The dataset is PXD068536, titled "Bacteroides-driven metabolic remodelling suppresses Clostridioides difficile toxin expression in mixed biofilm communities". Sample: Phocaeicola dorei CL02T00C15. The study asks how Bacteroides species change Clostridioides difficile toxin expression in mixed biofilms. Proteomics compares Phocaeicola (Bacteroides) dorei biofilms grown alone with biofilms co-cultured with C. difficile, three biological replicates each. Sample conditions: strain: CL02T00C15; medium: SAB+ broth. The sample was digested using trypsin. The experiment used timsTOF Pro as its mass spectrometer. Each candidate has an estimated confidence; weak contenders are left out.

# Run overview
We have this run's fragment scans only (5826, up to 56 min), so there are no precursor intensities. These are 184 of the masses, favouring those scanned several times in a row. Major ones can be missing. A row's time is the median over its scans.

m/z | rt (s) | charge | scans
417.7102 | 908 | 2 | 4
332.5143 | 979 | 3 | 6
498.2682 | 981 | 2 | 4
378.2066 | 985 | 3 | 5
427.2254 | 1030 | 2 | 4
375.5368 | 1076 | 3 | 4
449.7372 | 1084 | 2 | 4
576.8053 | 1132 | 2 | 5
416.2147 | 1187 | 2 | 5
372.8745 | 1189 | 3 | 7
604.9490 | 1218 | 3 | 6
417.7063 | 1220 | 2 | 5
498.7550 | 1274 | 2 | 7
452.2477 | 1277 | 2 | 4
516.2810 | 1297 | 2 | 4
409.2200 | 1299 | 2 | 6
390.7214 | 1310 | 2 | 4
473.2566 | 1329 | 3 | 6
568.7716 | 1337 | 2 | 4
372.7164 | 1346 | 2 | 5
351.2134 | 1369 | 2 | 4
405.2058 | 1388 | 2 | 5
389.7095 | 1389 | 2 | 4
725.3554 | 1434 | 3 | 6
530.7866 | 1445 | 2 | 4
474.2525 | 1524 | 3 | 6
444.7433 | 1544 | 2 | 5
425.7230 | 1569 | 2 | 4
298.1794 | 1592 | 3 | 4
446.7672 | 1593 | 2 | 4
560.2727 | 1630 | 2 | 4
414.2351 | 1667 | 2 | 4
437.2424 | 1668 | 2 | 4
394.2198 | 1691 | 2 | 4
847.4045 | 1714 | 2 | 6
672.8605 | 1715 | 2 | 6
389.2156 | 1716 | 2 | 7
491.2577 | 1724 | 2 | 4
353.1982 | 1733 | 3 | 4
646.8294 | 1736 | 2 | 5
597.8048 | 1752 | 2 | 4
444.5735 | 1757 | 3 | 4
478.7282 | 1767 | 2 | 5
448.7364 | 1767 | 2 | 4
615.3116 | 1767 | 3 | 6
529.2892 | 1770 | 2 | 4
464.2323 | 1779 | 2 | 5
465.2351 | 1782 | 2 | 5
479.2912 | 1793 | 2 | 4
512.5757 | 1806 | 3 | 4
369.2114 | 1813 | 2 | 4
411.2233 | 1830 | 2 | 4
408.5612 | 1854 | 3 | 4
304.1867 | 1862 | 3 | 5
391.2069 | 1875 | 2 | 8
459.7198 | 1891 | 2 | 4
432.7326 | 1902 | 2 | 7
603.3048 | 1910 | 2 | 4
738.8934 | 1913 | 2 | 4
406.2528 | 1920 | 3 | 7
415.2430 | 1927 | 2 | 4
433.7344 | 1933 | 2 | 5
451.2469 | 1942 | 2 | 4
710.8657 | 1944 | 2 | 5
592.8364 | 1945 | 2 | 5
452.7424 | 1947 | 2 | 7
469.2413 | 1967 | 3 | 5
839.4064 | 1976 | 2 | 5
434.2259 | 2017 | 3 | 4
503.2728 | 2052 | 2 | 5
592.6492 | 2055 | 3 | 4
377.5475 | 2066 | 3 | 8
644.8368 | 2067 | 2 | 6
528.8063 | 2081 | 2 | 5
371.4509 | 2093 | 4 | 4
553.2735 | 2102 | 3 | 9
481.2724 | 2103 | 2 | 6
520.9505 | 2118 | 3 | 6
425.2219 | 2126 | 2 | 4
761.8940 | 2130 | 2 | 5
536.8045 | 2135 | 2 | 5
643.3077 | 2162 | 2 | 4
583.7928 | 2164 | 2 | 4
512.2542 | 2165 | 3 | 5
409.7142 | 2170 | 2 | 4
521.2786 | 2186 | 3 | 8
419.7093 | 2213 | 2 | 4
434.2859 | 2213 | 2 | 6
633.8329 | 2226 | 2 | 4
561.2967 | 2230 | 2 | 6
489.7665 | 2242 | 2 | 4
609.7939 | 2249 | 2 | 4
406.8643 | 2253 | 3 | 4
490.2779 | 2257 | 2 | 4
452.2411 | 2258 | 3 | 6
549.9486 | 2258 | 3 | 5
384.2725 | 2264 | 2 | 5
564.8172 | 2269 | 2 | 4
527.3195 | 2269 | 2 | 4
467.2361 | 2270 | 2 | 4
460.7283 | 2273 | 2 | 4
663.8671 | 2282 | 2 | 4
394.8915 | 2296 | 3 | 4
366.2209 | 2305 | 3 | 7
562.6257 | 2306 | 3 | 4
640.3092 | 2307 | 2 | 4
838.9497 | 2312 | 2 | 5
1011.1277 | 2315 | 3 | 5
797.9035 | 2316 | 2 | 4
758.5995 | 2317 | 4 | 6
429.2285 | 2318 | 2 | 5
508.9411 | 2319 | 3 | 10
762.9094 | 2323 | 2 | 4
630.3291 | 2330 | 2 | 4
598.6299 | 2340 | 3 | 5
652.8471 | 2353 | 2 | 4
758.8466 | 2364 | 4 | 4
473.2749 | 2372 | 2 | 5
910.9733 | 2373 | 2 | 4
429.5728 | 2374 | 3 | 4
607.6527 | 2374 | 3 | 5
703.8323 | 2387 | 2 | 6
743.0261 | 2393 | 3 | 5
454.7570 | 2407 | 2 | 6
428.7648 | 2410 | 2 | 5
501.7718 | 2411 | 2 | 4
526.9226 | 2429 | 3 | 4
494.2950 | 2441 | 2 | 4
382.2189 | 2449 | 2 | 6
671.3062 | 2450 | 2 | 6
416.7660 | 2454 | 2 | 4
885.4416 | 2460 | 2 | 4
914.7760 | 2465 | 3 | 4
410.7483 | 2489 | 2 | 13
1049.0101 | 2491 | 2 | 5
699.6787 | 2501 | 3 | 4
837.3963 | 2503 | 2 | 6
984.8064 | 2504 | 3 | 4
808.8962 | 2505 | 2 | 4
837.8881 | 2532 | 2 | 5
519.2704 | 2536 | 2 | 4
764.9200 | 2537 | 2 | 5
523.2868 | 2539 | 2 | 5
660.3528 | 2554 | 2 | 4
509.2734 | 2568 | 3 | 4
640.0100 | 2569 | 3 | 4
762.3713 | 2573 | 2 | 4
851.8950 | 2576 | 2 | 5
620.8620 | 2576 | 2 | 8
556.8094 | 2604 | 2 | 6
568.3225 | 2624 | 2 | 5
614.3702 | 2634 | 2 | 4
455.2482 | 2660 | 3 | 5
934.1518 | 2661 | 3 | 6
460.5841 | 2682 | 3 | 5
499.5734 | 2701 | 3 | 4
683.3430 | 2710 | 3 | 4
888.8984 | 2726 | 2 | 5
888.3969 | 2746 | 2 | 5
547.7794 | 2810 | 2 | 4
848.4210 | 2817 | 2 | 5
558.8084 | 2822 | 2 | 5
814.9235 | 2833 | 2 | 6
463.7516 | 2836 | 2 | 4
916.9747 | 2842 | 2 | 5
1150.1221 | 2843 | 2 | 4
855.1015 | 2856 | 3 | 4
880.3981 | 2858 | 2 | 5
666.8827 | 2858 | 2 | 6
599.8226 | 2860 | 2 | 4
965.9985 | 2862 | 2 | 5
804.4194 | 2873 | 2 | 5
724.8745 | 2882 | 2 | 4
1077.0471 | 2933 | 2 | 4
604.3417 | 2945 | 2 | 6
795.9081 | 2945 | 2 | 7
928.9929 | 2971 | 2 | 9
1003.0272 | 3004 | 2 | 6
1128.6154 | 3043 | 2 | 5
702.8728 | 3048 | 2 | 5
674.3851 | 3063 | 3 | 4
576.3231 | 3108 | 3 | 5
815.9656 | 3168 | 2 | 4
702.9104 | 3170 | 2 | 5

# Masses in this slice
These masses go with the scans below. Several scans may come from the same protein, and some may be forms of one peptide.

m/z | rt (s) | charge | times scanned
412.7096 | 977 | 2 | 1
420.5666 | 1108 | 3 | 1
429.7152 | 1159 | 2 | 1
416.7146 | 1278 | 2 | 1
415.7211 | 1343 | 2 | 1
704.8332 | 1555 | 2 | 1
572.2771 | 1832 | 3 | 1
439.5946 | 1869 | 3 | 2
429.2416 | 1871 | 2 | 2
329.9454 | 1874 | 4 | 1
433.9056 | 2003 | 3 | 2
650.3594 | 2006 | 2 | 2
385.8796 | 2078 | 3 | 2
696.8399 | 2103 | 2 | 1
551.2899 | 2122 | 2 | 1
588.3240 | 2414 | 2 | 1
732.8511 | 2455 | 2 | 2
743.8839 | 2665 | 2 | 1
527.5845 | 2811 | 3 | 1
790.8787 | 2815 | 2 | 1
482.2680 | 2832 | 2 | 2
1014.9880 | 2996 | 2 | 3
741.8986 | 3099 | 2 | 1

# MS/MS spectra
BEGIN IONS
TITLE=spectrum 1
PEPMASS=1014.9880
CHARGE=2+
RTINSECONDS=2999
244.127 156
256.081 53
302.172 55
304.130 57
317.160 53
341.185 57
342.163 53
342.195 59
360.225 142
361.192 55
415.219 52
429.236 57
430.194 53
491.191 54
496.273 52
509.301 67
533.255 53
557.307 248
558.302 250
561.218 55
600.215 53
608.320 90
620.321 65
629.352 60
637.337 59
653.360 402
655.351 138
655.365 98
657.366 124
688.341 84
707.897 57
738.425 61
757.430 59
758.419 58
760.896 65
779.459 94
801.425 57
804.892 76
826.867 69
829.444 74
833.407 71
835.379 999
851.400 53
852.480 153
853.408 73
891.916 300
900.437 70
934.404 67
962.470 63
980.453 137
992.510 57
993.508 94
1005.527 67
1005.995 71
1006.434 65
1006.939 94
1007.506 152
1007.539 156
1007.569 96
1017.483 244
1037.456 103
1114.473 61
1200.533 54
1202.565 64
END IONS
Top candidate: FVIPTAEAYGEYMPEGVR (0.99)
Annotation:
360.225: b3+
557.307: y5+
688.341: y6+
758.419: b7+
826.867: y15-NH3++
829.444: b8+
833.407: y7-H2O+
835.379: y15++
851.400: y7+
891.916: y16++
980.453: y8+
992.510: b9+
1005.995: precursor-H2O++
1037.456: y9+
1200.533: y10+

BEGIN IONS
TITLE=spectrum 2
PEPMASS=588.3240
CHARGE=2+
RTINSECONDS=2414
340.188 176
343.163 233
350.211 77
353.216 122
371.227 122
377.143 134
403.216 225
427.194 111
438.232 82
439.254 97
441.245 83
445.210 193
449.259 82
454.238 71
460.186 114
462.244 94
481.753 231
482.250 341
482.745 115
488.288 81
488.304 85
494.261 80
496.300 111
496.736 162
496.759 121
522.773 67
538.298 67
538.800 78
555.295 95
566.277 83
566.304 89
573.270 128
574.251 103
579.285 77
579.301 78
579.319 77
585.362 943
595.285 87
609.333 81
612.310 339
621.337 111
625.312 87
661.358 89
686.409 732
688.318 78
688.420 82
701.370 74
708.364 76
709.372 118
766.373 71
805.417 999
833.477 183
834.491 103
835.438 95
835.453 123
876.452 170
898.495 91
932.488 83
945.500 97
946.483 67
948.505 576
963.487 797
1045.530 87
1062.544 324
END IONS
Top candidate: IVSAPSEGLFR (0.99)
Annotation:
343.163: SAPS internal
353.216: b4-H2O+
371.227: b4+
403.216: y7++
482.250: y9++
522.773: y10-H2O++
579.319: precursor-H2O++
621.337: y5+
708.364: y6+
805.417: y7+
876.452: y8+
963.487: y9+
1045.530: y10-NH3+
1062.544: y10+

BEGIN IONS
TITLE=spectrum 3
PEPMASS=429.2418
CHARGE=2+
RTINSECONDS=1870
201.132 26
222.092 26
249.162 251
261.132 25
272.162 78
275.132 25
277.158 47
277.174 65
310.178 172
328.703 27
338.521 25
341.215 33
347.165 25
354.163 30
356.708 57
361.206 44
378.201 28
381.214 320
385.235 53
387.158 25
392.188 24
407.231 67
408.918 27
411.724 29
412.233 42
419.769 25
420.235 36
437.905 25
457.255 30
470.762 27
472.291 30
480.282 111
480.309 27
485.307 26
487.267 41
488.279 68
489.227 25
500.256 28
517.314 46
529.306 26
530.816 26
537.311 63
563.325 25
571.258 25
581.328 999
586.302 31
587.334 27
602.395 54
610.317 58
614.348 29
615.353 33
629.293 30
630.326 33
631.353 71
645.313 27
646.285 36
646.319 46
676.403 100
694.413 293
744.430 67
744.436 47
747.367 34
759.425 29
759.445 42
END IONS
Top candidate: YITVAYK (0.99)
Annotation:
249.162: a2+
272.162: TVA internal
277.158: b2+
310.178: y2+
378.201: b3+
381.214: y3+
420.235: precursor-H2O++
480.282: y4+
563.325: y5-H2O+
581.328: y5+
676.403: y6-H2O+
694.413: y6+

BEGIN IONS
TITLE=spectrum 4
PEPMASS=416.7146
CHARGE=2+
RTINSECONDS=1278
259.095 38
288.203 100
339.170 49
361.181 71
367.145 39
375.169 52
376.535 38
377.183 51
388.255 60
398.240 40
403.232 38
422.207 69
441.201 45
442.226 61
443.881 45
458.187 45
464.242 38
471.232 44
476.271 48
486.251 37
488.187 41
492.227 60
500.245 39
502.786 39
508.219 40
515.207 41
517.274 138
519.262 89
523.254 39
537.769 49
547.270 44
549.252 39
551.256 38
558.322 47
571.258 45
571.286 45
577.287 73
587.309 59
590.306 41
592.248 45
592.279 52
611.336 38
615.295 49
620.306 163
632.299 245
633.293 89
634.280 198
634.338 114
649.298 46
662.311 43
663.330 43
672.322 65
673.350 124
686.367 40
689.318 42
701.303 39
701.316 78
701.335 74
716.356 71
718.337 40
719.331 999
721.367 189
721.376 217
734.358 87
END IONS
Top candidate: ISDNDIR (0.99)
Annotation:
288.203: y2+
403.232: y3+
458.187: DNDI internal
500.245: y4-NH3+
517.274: y4+
632.299: y5+
701.316: y6-H2O+
719.331: y6+

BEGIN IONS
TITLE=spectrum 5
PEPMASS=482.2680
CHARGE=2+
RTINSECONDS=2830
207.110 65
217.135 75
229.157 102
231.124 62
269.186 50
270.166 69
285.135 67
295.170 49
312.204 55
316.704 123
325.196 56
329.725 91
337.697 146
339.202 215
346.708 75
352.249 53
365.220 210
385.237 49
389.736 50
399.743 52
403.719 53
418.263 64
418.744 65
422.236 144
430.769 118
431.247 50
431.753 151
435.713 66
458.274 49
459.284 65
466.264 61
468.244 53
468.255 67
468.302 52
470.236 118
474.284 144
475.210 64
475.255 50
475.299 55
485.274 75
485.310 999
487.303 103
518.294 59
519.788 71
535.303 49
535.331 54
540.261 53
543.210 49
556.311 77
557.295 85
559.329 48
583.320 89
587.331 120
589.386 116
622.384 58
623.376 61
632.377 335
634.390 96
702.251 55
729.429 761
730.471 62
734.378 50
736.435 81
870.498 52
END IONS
Top candidate: SFPFPQLK (0.90)
Annotation:
207.110: a2+
339.202: PQL internal
365.220: y6++
470.236: PFPQ internal
485.310: y4+
583.320: PFPQL internal
632.377: y5+
729.429: y6+

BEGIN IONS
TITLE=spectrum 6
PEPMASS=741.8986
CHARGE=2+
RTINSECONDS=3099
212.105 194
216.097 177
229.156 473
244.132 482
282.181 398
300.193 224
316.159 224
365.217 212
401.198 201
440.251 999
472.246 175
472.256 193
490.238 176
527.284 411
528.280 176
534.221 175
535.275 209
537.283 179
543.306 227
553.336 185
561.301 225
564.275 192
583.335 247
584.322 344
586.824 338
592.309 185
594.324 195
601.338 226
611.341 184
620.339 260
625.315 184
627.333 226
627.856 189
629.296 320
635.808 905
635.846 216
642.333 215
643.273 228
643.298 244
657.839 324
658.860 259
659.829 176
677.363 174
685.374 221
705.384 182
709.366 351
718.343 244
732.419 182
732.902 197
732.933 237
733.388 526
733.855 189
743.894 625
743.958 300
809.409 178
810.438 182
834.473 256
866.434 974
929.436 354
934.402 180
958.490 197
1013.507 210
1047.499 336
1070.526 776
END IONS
Top candidate: VSLIGFGTFSVAER (0.90)
Annotation:
282.181: b3-H2O+
300.193: b3+
561.301: y5+
592.309: y11++
732.902: precursor-H2O++
733.388: precursor-NH3++
809.409: y7+
866.434: y8+
1013.507: y9+
1070.526: y10+

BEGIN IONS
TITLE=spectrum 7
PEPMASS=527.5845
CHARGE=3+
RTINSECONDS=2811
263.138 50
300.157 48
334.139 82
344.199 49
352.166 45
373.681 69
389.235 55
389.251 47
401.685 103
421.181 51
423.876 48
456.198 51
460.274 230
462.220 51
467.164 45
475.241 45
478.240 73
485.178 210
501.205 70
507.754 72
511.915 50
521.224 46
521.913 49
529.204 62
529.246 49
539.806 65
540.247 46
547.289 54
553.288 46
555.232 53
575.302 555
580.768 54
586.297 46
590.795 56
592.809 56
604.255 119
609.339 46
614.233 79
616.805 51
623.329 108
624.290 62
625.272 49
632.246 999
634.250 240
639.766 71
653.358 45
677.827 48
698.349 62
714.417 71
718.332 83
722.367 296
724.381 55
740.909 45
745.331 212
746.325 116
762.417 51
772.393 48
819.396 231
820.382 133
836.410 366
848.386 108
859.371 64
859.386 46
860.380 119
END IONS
Top candidate: MHTDFLNFDAIEK (0.99)
Annotation:
334.139: FDA internal
389.235: y3+
421.181: b7-H2O++
460.274: y4+
467.164: b4-H2O+
485.178: b4+
501.205: HTDF internal
575.302: y5+
604.255: a5+
614.233: b5-H2O+
632.246: b5+
722.367: y6+
745.331: b6+
836.410: y7+
859.371: b7+

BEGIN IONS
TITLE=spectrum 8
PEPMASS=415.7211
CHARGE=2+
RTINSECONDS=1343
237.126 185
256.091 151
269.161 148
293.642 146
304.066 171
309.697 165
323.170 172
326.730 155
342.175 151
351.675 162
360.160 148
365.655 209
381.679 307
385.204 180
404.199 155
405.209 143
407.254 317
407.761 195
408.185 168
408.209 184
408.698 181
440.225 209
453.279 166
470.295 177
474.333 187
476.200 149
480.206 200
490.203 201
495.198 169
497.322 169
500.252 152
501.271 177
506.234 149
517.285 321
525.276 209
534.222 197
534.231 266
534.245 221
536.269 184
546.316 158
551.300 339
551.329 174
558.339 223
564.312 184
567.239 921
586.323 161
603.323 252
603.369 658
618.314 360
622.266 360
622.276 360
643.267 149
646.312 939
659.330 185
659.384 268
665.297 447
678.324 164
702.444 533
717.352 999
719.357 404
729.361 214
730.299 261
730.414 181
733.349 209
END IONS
Top candidate: unassigned

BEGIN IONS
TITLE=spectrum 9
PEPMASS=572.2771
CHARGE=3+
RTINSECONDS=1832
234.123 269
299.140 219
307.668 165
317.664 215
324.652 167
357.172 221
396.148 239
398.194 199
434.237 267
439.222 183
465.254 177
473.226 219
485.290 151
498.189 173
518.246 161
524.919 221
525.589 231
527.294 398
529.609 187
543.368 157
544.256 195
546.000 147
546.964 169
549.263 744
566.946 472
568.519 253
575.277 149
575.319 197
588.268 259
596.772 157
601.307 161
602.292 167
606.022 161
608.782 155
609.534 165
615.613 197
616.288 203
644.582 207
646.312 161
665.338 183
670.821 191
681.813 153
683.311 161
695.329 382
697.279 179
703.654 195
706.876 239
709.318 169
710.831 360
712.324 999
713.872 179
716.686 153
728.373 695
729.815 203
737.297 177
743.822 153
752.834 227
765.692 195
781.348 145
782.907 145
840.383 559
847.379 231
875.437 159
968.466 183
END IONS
Top candidate: RQEISNFQYDASTR (0.99)
Annotation:
307.668: b5++
434.237: y4+
527.294: b4+
549.263: y5+
575.277: b9-NH3++
712.324: y6+
728.373: b6+
840.383: y7+
875.437: b7+

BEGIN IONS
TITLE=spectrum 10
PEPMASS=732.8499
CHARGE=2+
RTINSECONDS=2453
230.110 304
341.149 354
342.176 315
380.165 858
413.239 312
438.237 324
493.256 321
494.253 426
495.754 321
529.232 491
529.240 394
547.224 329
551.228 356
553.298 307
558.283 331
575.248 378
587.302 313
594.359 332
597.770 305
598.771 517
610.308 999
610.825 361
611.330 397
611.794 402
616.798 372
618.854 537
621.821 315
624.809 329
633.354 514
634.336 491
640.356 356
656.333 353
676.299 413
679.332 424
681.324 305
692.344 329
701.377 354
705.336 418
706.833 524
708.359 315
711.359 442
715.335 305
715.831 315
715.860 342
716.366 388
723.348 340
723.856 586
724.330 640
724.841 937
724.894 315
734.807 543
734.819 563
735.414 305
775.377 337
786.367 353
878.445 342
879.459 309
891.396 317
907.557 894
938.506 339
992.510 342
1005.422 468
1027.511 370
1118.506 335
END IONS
Top candidate: none found

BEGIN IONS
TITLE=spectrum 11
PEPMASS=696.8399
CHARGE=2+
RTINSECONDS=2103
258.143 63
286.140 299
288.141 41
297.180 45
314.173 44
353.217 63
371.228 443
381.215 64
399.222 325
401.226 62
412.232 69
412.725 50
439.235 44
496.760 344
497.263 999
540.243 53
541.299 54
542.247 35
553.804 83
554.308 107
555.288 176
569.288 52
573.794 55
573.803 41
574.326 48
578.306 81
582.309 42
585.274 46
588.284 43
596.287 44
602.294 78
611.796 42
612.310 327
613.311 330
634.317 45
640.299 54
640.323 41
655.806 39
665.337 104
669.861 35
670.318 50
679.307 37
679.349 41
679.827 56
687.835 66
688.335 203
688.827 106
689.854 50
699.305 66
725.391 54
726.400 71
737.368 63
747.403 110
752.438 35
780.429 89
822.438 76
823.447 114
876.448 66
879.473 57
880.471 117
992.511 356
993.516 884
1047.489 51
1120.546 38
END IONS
Top candidate: TATNEEIQEMVK (0.90)
Annotation:
634.317: y5+
687.835: precursor-H2O++
688.335: precursor-NH3++
747.403: y6+
876.448: y7+

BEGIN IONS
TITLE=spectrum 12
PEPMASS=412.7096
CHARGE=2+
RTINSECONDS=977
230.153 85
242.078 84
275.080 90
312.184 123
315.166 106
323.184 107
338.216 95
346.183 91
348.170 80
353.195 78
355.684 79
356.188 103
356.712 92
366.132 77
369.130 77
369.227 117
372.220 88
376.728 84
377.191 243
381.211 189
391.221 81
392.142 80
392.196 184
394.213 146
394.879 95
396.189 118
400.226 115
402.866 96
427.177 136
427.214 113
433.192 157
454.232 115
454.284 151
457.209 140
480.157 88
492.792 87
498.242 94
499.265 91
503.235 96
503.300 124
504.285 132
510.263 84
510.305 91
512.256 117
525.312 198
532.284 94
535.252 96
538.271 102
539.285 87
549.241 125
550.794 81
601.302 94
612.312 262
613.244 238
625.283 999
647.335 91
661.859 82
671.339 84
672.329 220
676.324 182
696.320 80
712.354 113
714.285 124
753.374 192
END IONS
Top candidate: AKDEFSK (0.95)
Annotation:
315.166: b3+
377.191: y6++
381.211: y3+
392.142: DEF internal
427.177: b4-NH3+
510.263: y4+
625.283: y5+
753.374: y6+

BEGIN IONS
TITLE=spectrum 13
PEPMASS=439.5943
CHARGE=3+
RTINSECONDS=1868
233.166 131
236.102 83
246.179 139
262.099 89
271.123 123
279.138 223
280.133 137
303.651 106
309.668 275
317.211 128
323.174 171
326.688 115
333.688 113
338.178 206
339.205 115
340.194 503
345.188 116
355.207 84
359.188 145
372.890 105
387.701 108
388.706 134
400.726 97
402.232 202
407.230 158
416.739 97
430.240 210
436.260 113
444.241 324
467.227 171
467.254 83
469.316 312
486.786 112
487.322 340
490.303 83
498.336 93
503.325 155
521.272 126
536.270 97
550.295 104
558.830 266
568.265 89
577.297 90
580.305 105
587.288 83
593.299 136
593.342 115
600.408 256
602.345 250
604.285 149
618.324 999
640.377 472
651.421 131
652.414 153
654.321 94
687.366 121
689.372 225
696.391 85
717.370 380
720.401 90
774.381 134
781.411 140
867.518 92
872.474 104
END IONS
Top candidate: ISHIEHLGIAVK (0.99)
Annotation:
246.179: y2+
338.178: b3+
359.188: b6++
372.890: y10+++
444.241: b8++
467.227: SHIE internal
487.322: y5+
490.303: y9++
558.830: y10++
580.305: b5+
593.342: y11-H2O++
600.408: y6+
602.345: y11++
689.372: a6+
717.370: b6+

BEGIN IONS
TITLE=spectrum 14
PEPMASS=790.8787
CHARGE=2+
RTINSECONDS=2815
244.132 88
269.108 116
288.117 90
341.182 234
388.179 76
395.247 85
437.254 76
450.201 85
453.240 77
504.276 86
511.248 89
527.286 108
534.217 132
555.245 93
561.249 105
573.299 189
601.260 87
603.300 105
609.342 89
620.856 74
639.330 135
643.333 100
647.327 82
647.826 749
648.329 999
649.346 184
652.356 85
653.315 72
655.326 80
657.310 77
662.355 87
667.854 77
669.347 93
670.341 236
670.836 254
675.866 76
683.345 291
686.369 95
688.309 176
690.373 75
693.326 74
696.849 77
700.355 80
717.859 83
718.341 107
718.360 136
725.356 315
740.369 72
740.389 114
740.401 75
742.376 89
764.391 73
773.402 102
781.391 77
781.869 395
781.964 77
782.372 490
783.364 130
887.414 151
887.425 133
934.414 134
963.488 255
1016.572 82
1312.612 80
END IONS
Top candidate: MHTDFLNFDAIEK (0.90)
Annotation:
269.108: b2+
561.249: b9++
647.826: y11-H2O++
648.329: y11-H2O++ isotope
725.356: y12++
781.869: precursor-H2O++
782.372: precursor-NH3++

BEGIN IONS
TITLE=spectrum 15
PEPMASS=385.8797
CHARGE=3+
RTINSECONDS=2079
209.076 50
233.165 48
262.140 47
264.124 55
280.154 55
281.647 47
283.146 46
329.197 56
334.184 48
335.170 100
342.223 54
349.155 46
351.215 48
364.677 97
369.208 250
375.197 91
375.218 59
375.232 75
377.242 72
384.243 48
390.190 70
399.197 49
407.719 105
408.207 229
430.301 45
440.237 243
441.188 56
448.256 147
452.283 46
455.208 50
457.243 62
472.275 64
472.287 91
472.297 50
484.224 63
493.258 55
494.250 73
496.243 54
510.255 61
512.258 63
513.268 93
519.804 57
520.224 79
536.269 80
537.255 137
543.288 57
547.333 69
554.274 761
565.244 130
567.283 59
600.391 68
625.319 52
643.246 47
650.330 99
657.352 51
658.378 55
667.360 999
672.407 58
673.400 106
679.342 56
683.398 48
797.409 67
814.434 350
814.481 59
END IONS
Top candidate: IEVFLNAHGR (0.90)
Annotation:
334.184: y6++
407.719: y7++
440.237: y4+
513.268: y9-NH3++
537.255: y5-NH3+
554.274: y5+
650.330: y6-NH3+
667.360: y6+
797.409: y7-NH3+
814.434: y7+

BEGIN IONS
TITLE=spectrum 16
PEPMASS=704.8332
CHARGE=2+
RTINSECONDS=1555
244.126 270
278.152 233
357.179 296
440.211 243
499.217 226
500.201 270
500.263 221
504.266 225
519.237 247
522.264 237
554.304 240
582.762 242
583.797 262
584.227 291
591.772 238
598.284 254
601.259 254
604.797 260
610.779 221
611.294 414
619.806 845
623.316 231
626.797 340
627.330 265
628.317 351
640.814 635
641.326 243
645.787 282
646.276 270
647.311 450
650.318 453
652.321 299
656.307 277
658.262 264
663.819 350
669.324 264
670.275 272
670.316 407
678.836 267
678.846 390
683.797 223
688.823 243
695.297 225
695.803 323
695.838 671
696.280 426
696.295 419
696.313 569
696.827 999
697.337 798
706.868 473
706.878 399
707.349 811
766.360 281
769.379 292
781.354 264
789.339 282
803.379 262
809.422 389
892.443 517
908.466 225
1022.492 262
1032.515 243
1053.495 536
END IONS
Top candidate: TATNEEIQEM(ox)VK (0.90)
Annotation:
499.217: b5-H2O+
500.201: b5-NH3+
522.264: y4+
645.787: y11-NH3++
646.276: b6+
650.318: y5+
695.838: precursor-H2O++
696.313: precursor-NH3++
892.443: y7+

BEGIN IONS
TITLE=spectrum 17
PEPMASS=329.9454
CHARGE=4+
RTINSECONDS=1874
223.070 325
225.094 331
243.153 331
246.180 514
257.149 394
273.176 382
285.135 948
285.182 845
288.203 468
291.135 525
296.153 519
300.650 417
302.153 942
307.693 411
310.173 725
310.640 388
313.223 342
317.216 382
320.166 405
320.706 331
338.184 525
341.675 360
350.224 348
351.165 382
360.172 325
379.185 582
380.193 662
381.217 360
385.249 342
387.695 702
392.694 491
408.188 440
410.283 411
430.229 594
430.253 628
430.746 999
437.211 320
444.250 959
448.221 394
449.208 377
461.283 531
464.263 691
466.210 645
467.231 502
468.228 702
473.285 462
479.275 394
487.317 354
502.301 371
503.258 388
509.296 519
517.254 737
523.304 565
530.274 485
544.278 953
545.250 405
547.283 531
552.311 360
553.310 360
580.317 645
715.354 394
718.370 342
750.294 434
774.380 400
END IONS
Same neutral mass as scan 13, at another charge and at about the same time. Recurring here: scan 13's b3+, b5+, y2+ and y5+.
Top candidate: ISHIEHLGIAVK (0.90)
Annotation:
246.180: y2+
317.216: y3+
320.166: b3-H2O+
338.184: b3+
487.317: y5+
552.311: a5+
580.317: b5+

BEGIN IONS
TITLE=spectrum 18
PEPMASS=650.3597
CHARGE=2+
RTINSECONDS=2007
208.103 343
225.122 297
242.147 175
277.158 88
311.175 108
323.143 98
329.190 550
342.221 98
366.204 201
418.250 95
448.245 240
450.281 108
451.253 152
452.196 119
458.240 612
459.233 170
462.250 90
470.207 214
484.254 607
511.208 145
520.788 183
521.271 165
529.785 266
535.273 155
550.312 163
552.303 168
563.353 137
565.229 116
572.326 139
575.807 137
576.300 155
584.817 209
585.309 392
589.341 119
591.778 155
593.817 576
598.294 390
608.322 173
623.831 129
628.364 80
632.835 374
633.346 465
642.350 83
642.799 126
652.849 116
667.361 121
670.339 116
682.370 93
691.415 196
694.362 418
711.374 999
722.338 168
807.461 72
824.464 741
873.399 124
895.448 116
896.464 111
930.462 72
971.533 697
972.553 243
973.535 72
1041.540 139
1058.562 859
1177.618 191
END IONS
Top candidate: LQSFIINHAEK (0.99)
Annotation:
225.122: b2-NH3+
242.147: b2+
311.175: b3-H2O+
458.240: b4-H2O+
459.233: b4-NH3+
484.254: y4+
520.788: y9-H2O++
521.271: y9-NH3++
529.785: y9++
584.817: y10-H2O++
585.309: y10-NH3++
589.341: b5+
593.817: y10++
598.294: y5+
694.362: y6-NH3+
711.374: y6+
824.464: y7+
971.533: y8+
1041.540: y9-NH3+
1058.562: y9+

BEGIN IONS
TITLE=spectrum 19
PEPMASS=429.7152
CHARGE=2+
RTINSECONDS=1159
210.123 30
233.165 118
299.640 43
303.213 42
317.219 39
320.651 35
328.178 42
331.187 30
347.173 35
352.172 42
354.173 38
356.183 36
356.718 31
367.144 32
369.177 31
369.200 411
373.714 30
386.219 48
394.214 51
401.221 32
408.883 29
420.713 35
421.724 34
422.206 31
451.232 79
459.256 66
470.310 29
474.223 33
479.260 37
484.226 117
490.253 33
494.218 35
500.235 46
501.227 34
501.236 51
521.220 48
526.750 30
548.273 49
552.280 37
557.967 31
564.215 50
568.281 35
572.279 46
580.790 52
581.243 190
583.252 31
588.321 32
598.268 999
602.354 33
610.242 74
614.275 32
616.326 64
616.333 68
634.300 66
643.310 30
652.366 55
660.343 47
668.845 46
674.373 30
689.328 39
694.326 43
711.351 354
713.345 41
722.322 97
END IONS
Top candidate: FLNDHGR (0.95)
Annotation:
233.165: a2+
299.640: y5++
347.173: y6-H2O++
352.172: y3-NH3+
356.183: y6++
369.200: y3+
420.713: precursor-H2O++
484.226: y4+
581.243: y5-NH3+
598.268: y5+
694.326: y6-NH3+
711.351: y6+

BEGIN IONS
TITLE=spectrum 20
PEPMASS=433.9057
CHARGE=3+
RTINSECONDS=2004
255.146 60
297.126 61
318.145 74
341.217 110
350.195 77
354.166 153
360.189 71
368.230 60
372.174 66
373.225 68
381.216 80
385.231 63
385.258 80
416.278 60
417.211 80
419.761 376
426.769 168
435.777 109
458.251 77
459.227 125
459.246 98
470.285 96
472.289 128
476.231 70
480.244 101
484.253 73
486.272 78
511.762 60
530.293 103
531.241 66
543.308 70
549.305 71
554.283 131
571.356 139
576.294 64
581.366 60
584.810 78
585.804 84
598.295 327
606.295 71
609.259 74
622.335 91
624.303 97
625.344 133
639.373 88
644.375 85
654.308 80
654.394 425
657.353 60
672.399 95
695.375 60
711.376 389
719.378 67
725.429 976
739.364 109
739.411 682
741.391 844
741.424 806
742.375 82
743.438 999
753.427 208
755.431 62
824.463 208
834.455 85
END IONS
Same neutral mass as scan 18, at another charge and at about the same time. Recurring here: that scan's y4+, y5+, y6+ and y7+.
Top candidate: LQSFIINHAEK (0.90)
Annotation:
459.227: b4-NH3+
484.253: y4+
486.272: y8++
584.810: y10-H2O++
598.295: y5+
711.376: y6+
824.463: y7+

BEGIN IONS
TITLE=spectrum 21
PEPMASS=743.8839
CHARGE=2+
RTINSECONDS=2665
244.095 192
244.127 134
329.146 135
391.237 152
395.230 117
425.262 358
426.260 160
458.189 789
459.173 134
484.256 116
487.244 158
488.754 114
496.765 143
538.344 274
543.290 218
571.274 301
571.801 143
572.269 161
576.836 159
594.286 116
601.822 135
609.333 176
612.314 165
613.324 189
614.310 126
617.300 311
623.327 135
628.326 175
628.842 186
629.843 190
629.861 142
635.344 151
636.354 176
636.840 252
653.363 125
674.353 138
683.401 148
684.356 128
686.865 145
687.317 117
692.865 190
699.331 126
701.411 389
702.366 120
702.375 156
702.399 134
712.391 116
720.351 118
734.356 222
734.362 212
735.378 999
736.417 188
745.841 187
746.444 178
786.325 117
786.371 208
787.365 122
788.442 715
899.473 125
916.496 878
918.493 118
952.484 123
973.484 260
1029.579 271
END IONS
Top candidate: DVNELQSYLIHR (0.99)
Annotation:
244.095: NE internal
329.146: b3+
425.262: y3+
458.189: b4+
538.344: y4+
571.274: b5+
628.326: y10-NH3++
636.840: y10++
699.331: b6+
701.411: y5+
735.378: precursor-NH3++
786.371: b7+
788.442: y6+
899.473: y7-NH3+
916.496: y7+
1029.579: y8+

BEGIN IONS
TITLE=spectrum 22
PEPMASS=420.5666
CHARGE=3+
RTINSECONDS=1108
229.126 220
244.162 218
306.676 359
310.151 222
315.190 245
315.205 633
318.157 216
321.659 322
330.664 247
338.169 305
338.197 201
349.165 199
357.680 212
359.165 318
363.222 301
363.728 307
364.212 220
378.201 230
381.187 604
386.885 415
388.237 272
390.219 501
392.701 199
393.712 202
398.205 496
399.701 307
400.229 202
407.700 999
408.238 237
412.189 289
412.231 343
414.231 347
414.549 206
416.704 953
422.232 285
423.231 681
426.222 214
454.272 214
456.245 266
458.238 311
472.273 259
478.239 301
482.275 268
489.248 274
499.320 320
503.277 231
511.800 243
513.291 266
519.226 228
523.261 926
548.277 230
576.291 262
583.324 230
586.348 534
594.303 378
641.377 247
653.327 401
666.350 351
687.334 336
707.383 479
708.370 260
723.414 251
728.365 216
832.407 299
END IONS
Top candidate: THAINHSAIAPK (0.99)
Annotation:
244.162: y2+
310.151: b3+
315.205: y3+
381.187: b7++
386.885: y11+++
407.700: b8-H2O++
416.704: b8++
423.231: b4+
499.320: y5+
586.348: y6+
723.414: y7+
832.407: b8+

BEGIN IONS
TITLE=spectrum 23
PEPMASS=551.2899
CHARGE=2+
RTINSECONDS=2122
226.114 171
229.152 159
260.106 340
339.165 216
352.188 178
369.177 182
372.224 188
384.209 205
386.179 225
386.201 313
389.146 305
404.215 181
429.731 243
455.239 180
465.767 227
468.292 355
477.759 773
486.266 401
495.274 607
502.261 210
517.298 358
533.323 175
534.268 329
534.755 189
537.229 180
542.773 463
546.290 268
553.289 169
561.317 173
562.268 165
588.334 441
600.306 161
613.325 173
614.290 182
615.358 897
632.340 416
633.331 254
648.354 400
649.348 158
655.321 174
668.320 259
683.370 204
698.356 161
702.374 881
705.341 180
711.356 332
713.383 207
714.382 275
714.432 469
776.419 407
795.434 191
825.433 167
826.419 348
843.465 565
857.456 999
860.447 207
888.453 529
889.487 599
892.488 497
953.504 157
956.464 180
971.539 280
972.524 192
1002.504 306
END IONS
Top candidate: VNWNAIEQK (0.99)
Annotation:
386.201: y3-H2O+
404.215: y3+
517.298: y4+
542.773: precursor-NH3++
588.334: y5+
698.356: b6+
702.374: y6+
888.453: y7+
1002.504: y8+
Another precursor seems to contribute: MGAEVFHALK [z=2] - b3+ 260.106, b4+ 389.146, y4+ 468.292, y5+ 615.358, y6+ 714.432, y7+ 843.465, b9+ 956.464

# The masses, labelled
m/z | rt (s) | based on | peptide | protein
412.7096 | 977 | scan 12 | AKDEFSK | Acid phosphatase (A0AA37KE52)
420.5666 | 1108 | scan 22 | THAINHSAIAPK | RagB/SusD family nutrient uptake outer membrane protein (A0A4Q5HYQ3)
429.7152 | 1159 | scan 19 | FLNDHGR | beta-N-acetylhexosaminidase (A0A6L3ISI3)
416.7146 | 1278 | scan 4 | ISDNDIR | RagB/SusD family nutrient uptake outer membrane protein (A0A4Q5HYQ3)
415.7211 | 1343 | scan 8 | unknown | -
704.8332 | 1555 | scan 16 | TATNEEIQEM(ox)VK | Peptidyl-prolyl cis-trans isomerase (A0A5C6LL87)
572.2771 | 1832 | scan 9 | RQEISNFQYDASTR | gltX
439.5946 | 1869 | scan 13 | ISHIEHLGIAVK | mce
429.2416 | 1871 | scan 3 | YITVAYK | Peptidyl-prolyl cis-trans isomerase (A0A5C6LL87)
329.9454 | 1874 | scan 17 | ISHIEHLGIAVK | mce
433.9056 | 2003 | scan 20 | LQSFIINHAEK | beta-N-acetylhexosaminidase (A0A6L3ISI3)
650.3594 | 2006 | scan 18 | LQSFIINHAEK | beta-N-acetylhexosaminidase (A0A6L3ISI3)
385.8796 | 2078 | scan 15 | IEVFLNAHGR | beta-N-acetylhexosaminidase (A0A5C6L8R9)
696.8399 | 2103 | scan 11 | TATNEEIQEMVK | Peptidyl-prolyl cis-trans isomerase (A0A5C6LL87)
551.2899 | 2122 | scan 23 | VNWNAIEQK | transketolase (A0A4R4GKU8)
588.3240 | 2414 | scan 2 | IVSAPSEGLFR | transketolase (A0A4R4GKU8)
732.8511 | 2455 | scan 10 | unknown | -
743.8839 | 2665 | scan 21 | DVNELQSYLIHR | beta-N-acetylhexosaminidase (A0A5C6L8R9)
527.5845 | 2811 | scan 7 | MHTDFLNFDAIEK | Xaa-Pro aminopeptidase (A0A5C6KC21)
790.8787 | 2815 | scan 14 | MHTDFLNFDAIEK | Xaa-Pro aminopeptidase (A0A5C6KC21)
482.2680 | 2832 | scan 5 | SFPFPQLK | Xaa-Pro aminopeptidase (A0A5C6KC21)
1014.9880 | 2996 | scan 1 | FVIPTAEAYGEYMPEGVR | Peptidyl-prolyl cis-trans isomerase (A0A5C6LL87)
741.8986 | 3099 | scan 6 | VSLIGFGTFSVAER | HU family DNA-binding protein (A0A5C6K218)

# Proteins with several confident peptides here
- Scans 1, 3, 11 and 16: 3 peptides of Peptidyl-prolyl cis-trans isomerase (FSA04_00340, A0A5C6LL87). These scans cover residues 5-11, 60-77 and 147-158 of its 192 residues.
- Scans 2 and 23: 2 peptides of transketolase (E1I98_10425, A0A4R4GKU8). These scans cover residues 340-348 and 587-597 of its 670 residues.
- Scans 4 and 22: 2 peptides of RagB/SusD family nutrient uptake outer membrane protein (F2Y51_05465, A0A4Q5HYQ3). These scans cover residues 325-331 and 458-469 of its 498 residues.
- Scans 5, 7 and 14: 2 peptides of Xaa-Pro aminopeptidase (FSA04_22210, A0A5C6KC21). These scans cover residues 103-110 and 410-422 of its 463 residues.
- Scans 15 and 21: 2 peptides of beta-N-acetylhexosaminidase (FSA04_06635, A0A5C6L8R9). These scans cover residues 344-365 of its 684 residues.
- Scans 18, 19 and 20: 2 peptides of beta-N-acetylhexosaminidase (F2Z07_12360, A0A6L3ISI3). These scans cover residues 366-383 of its 774 residues.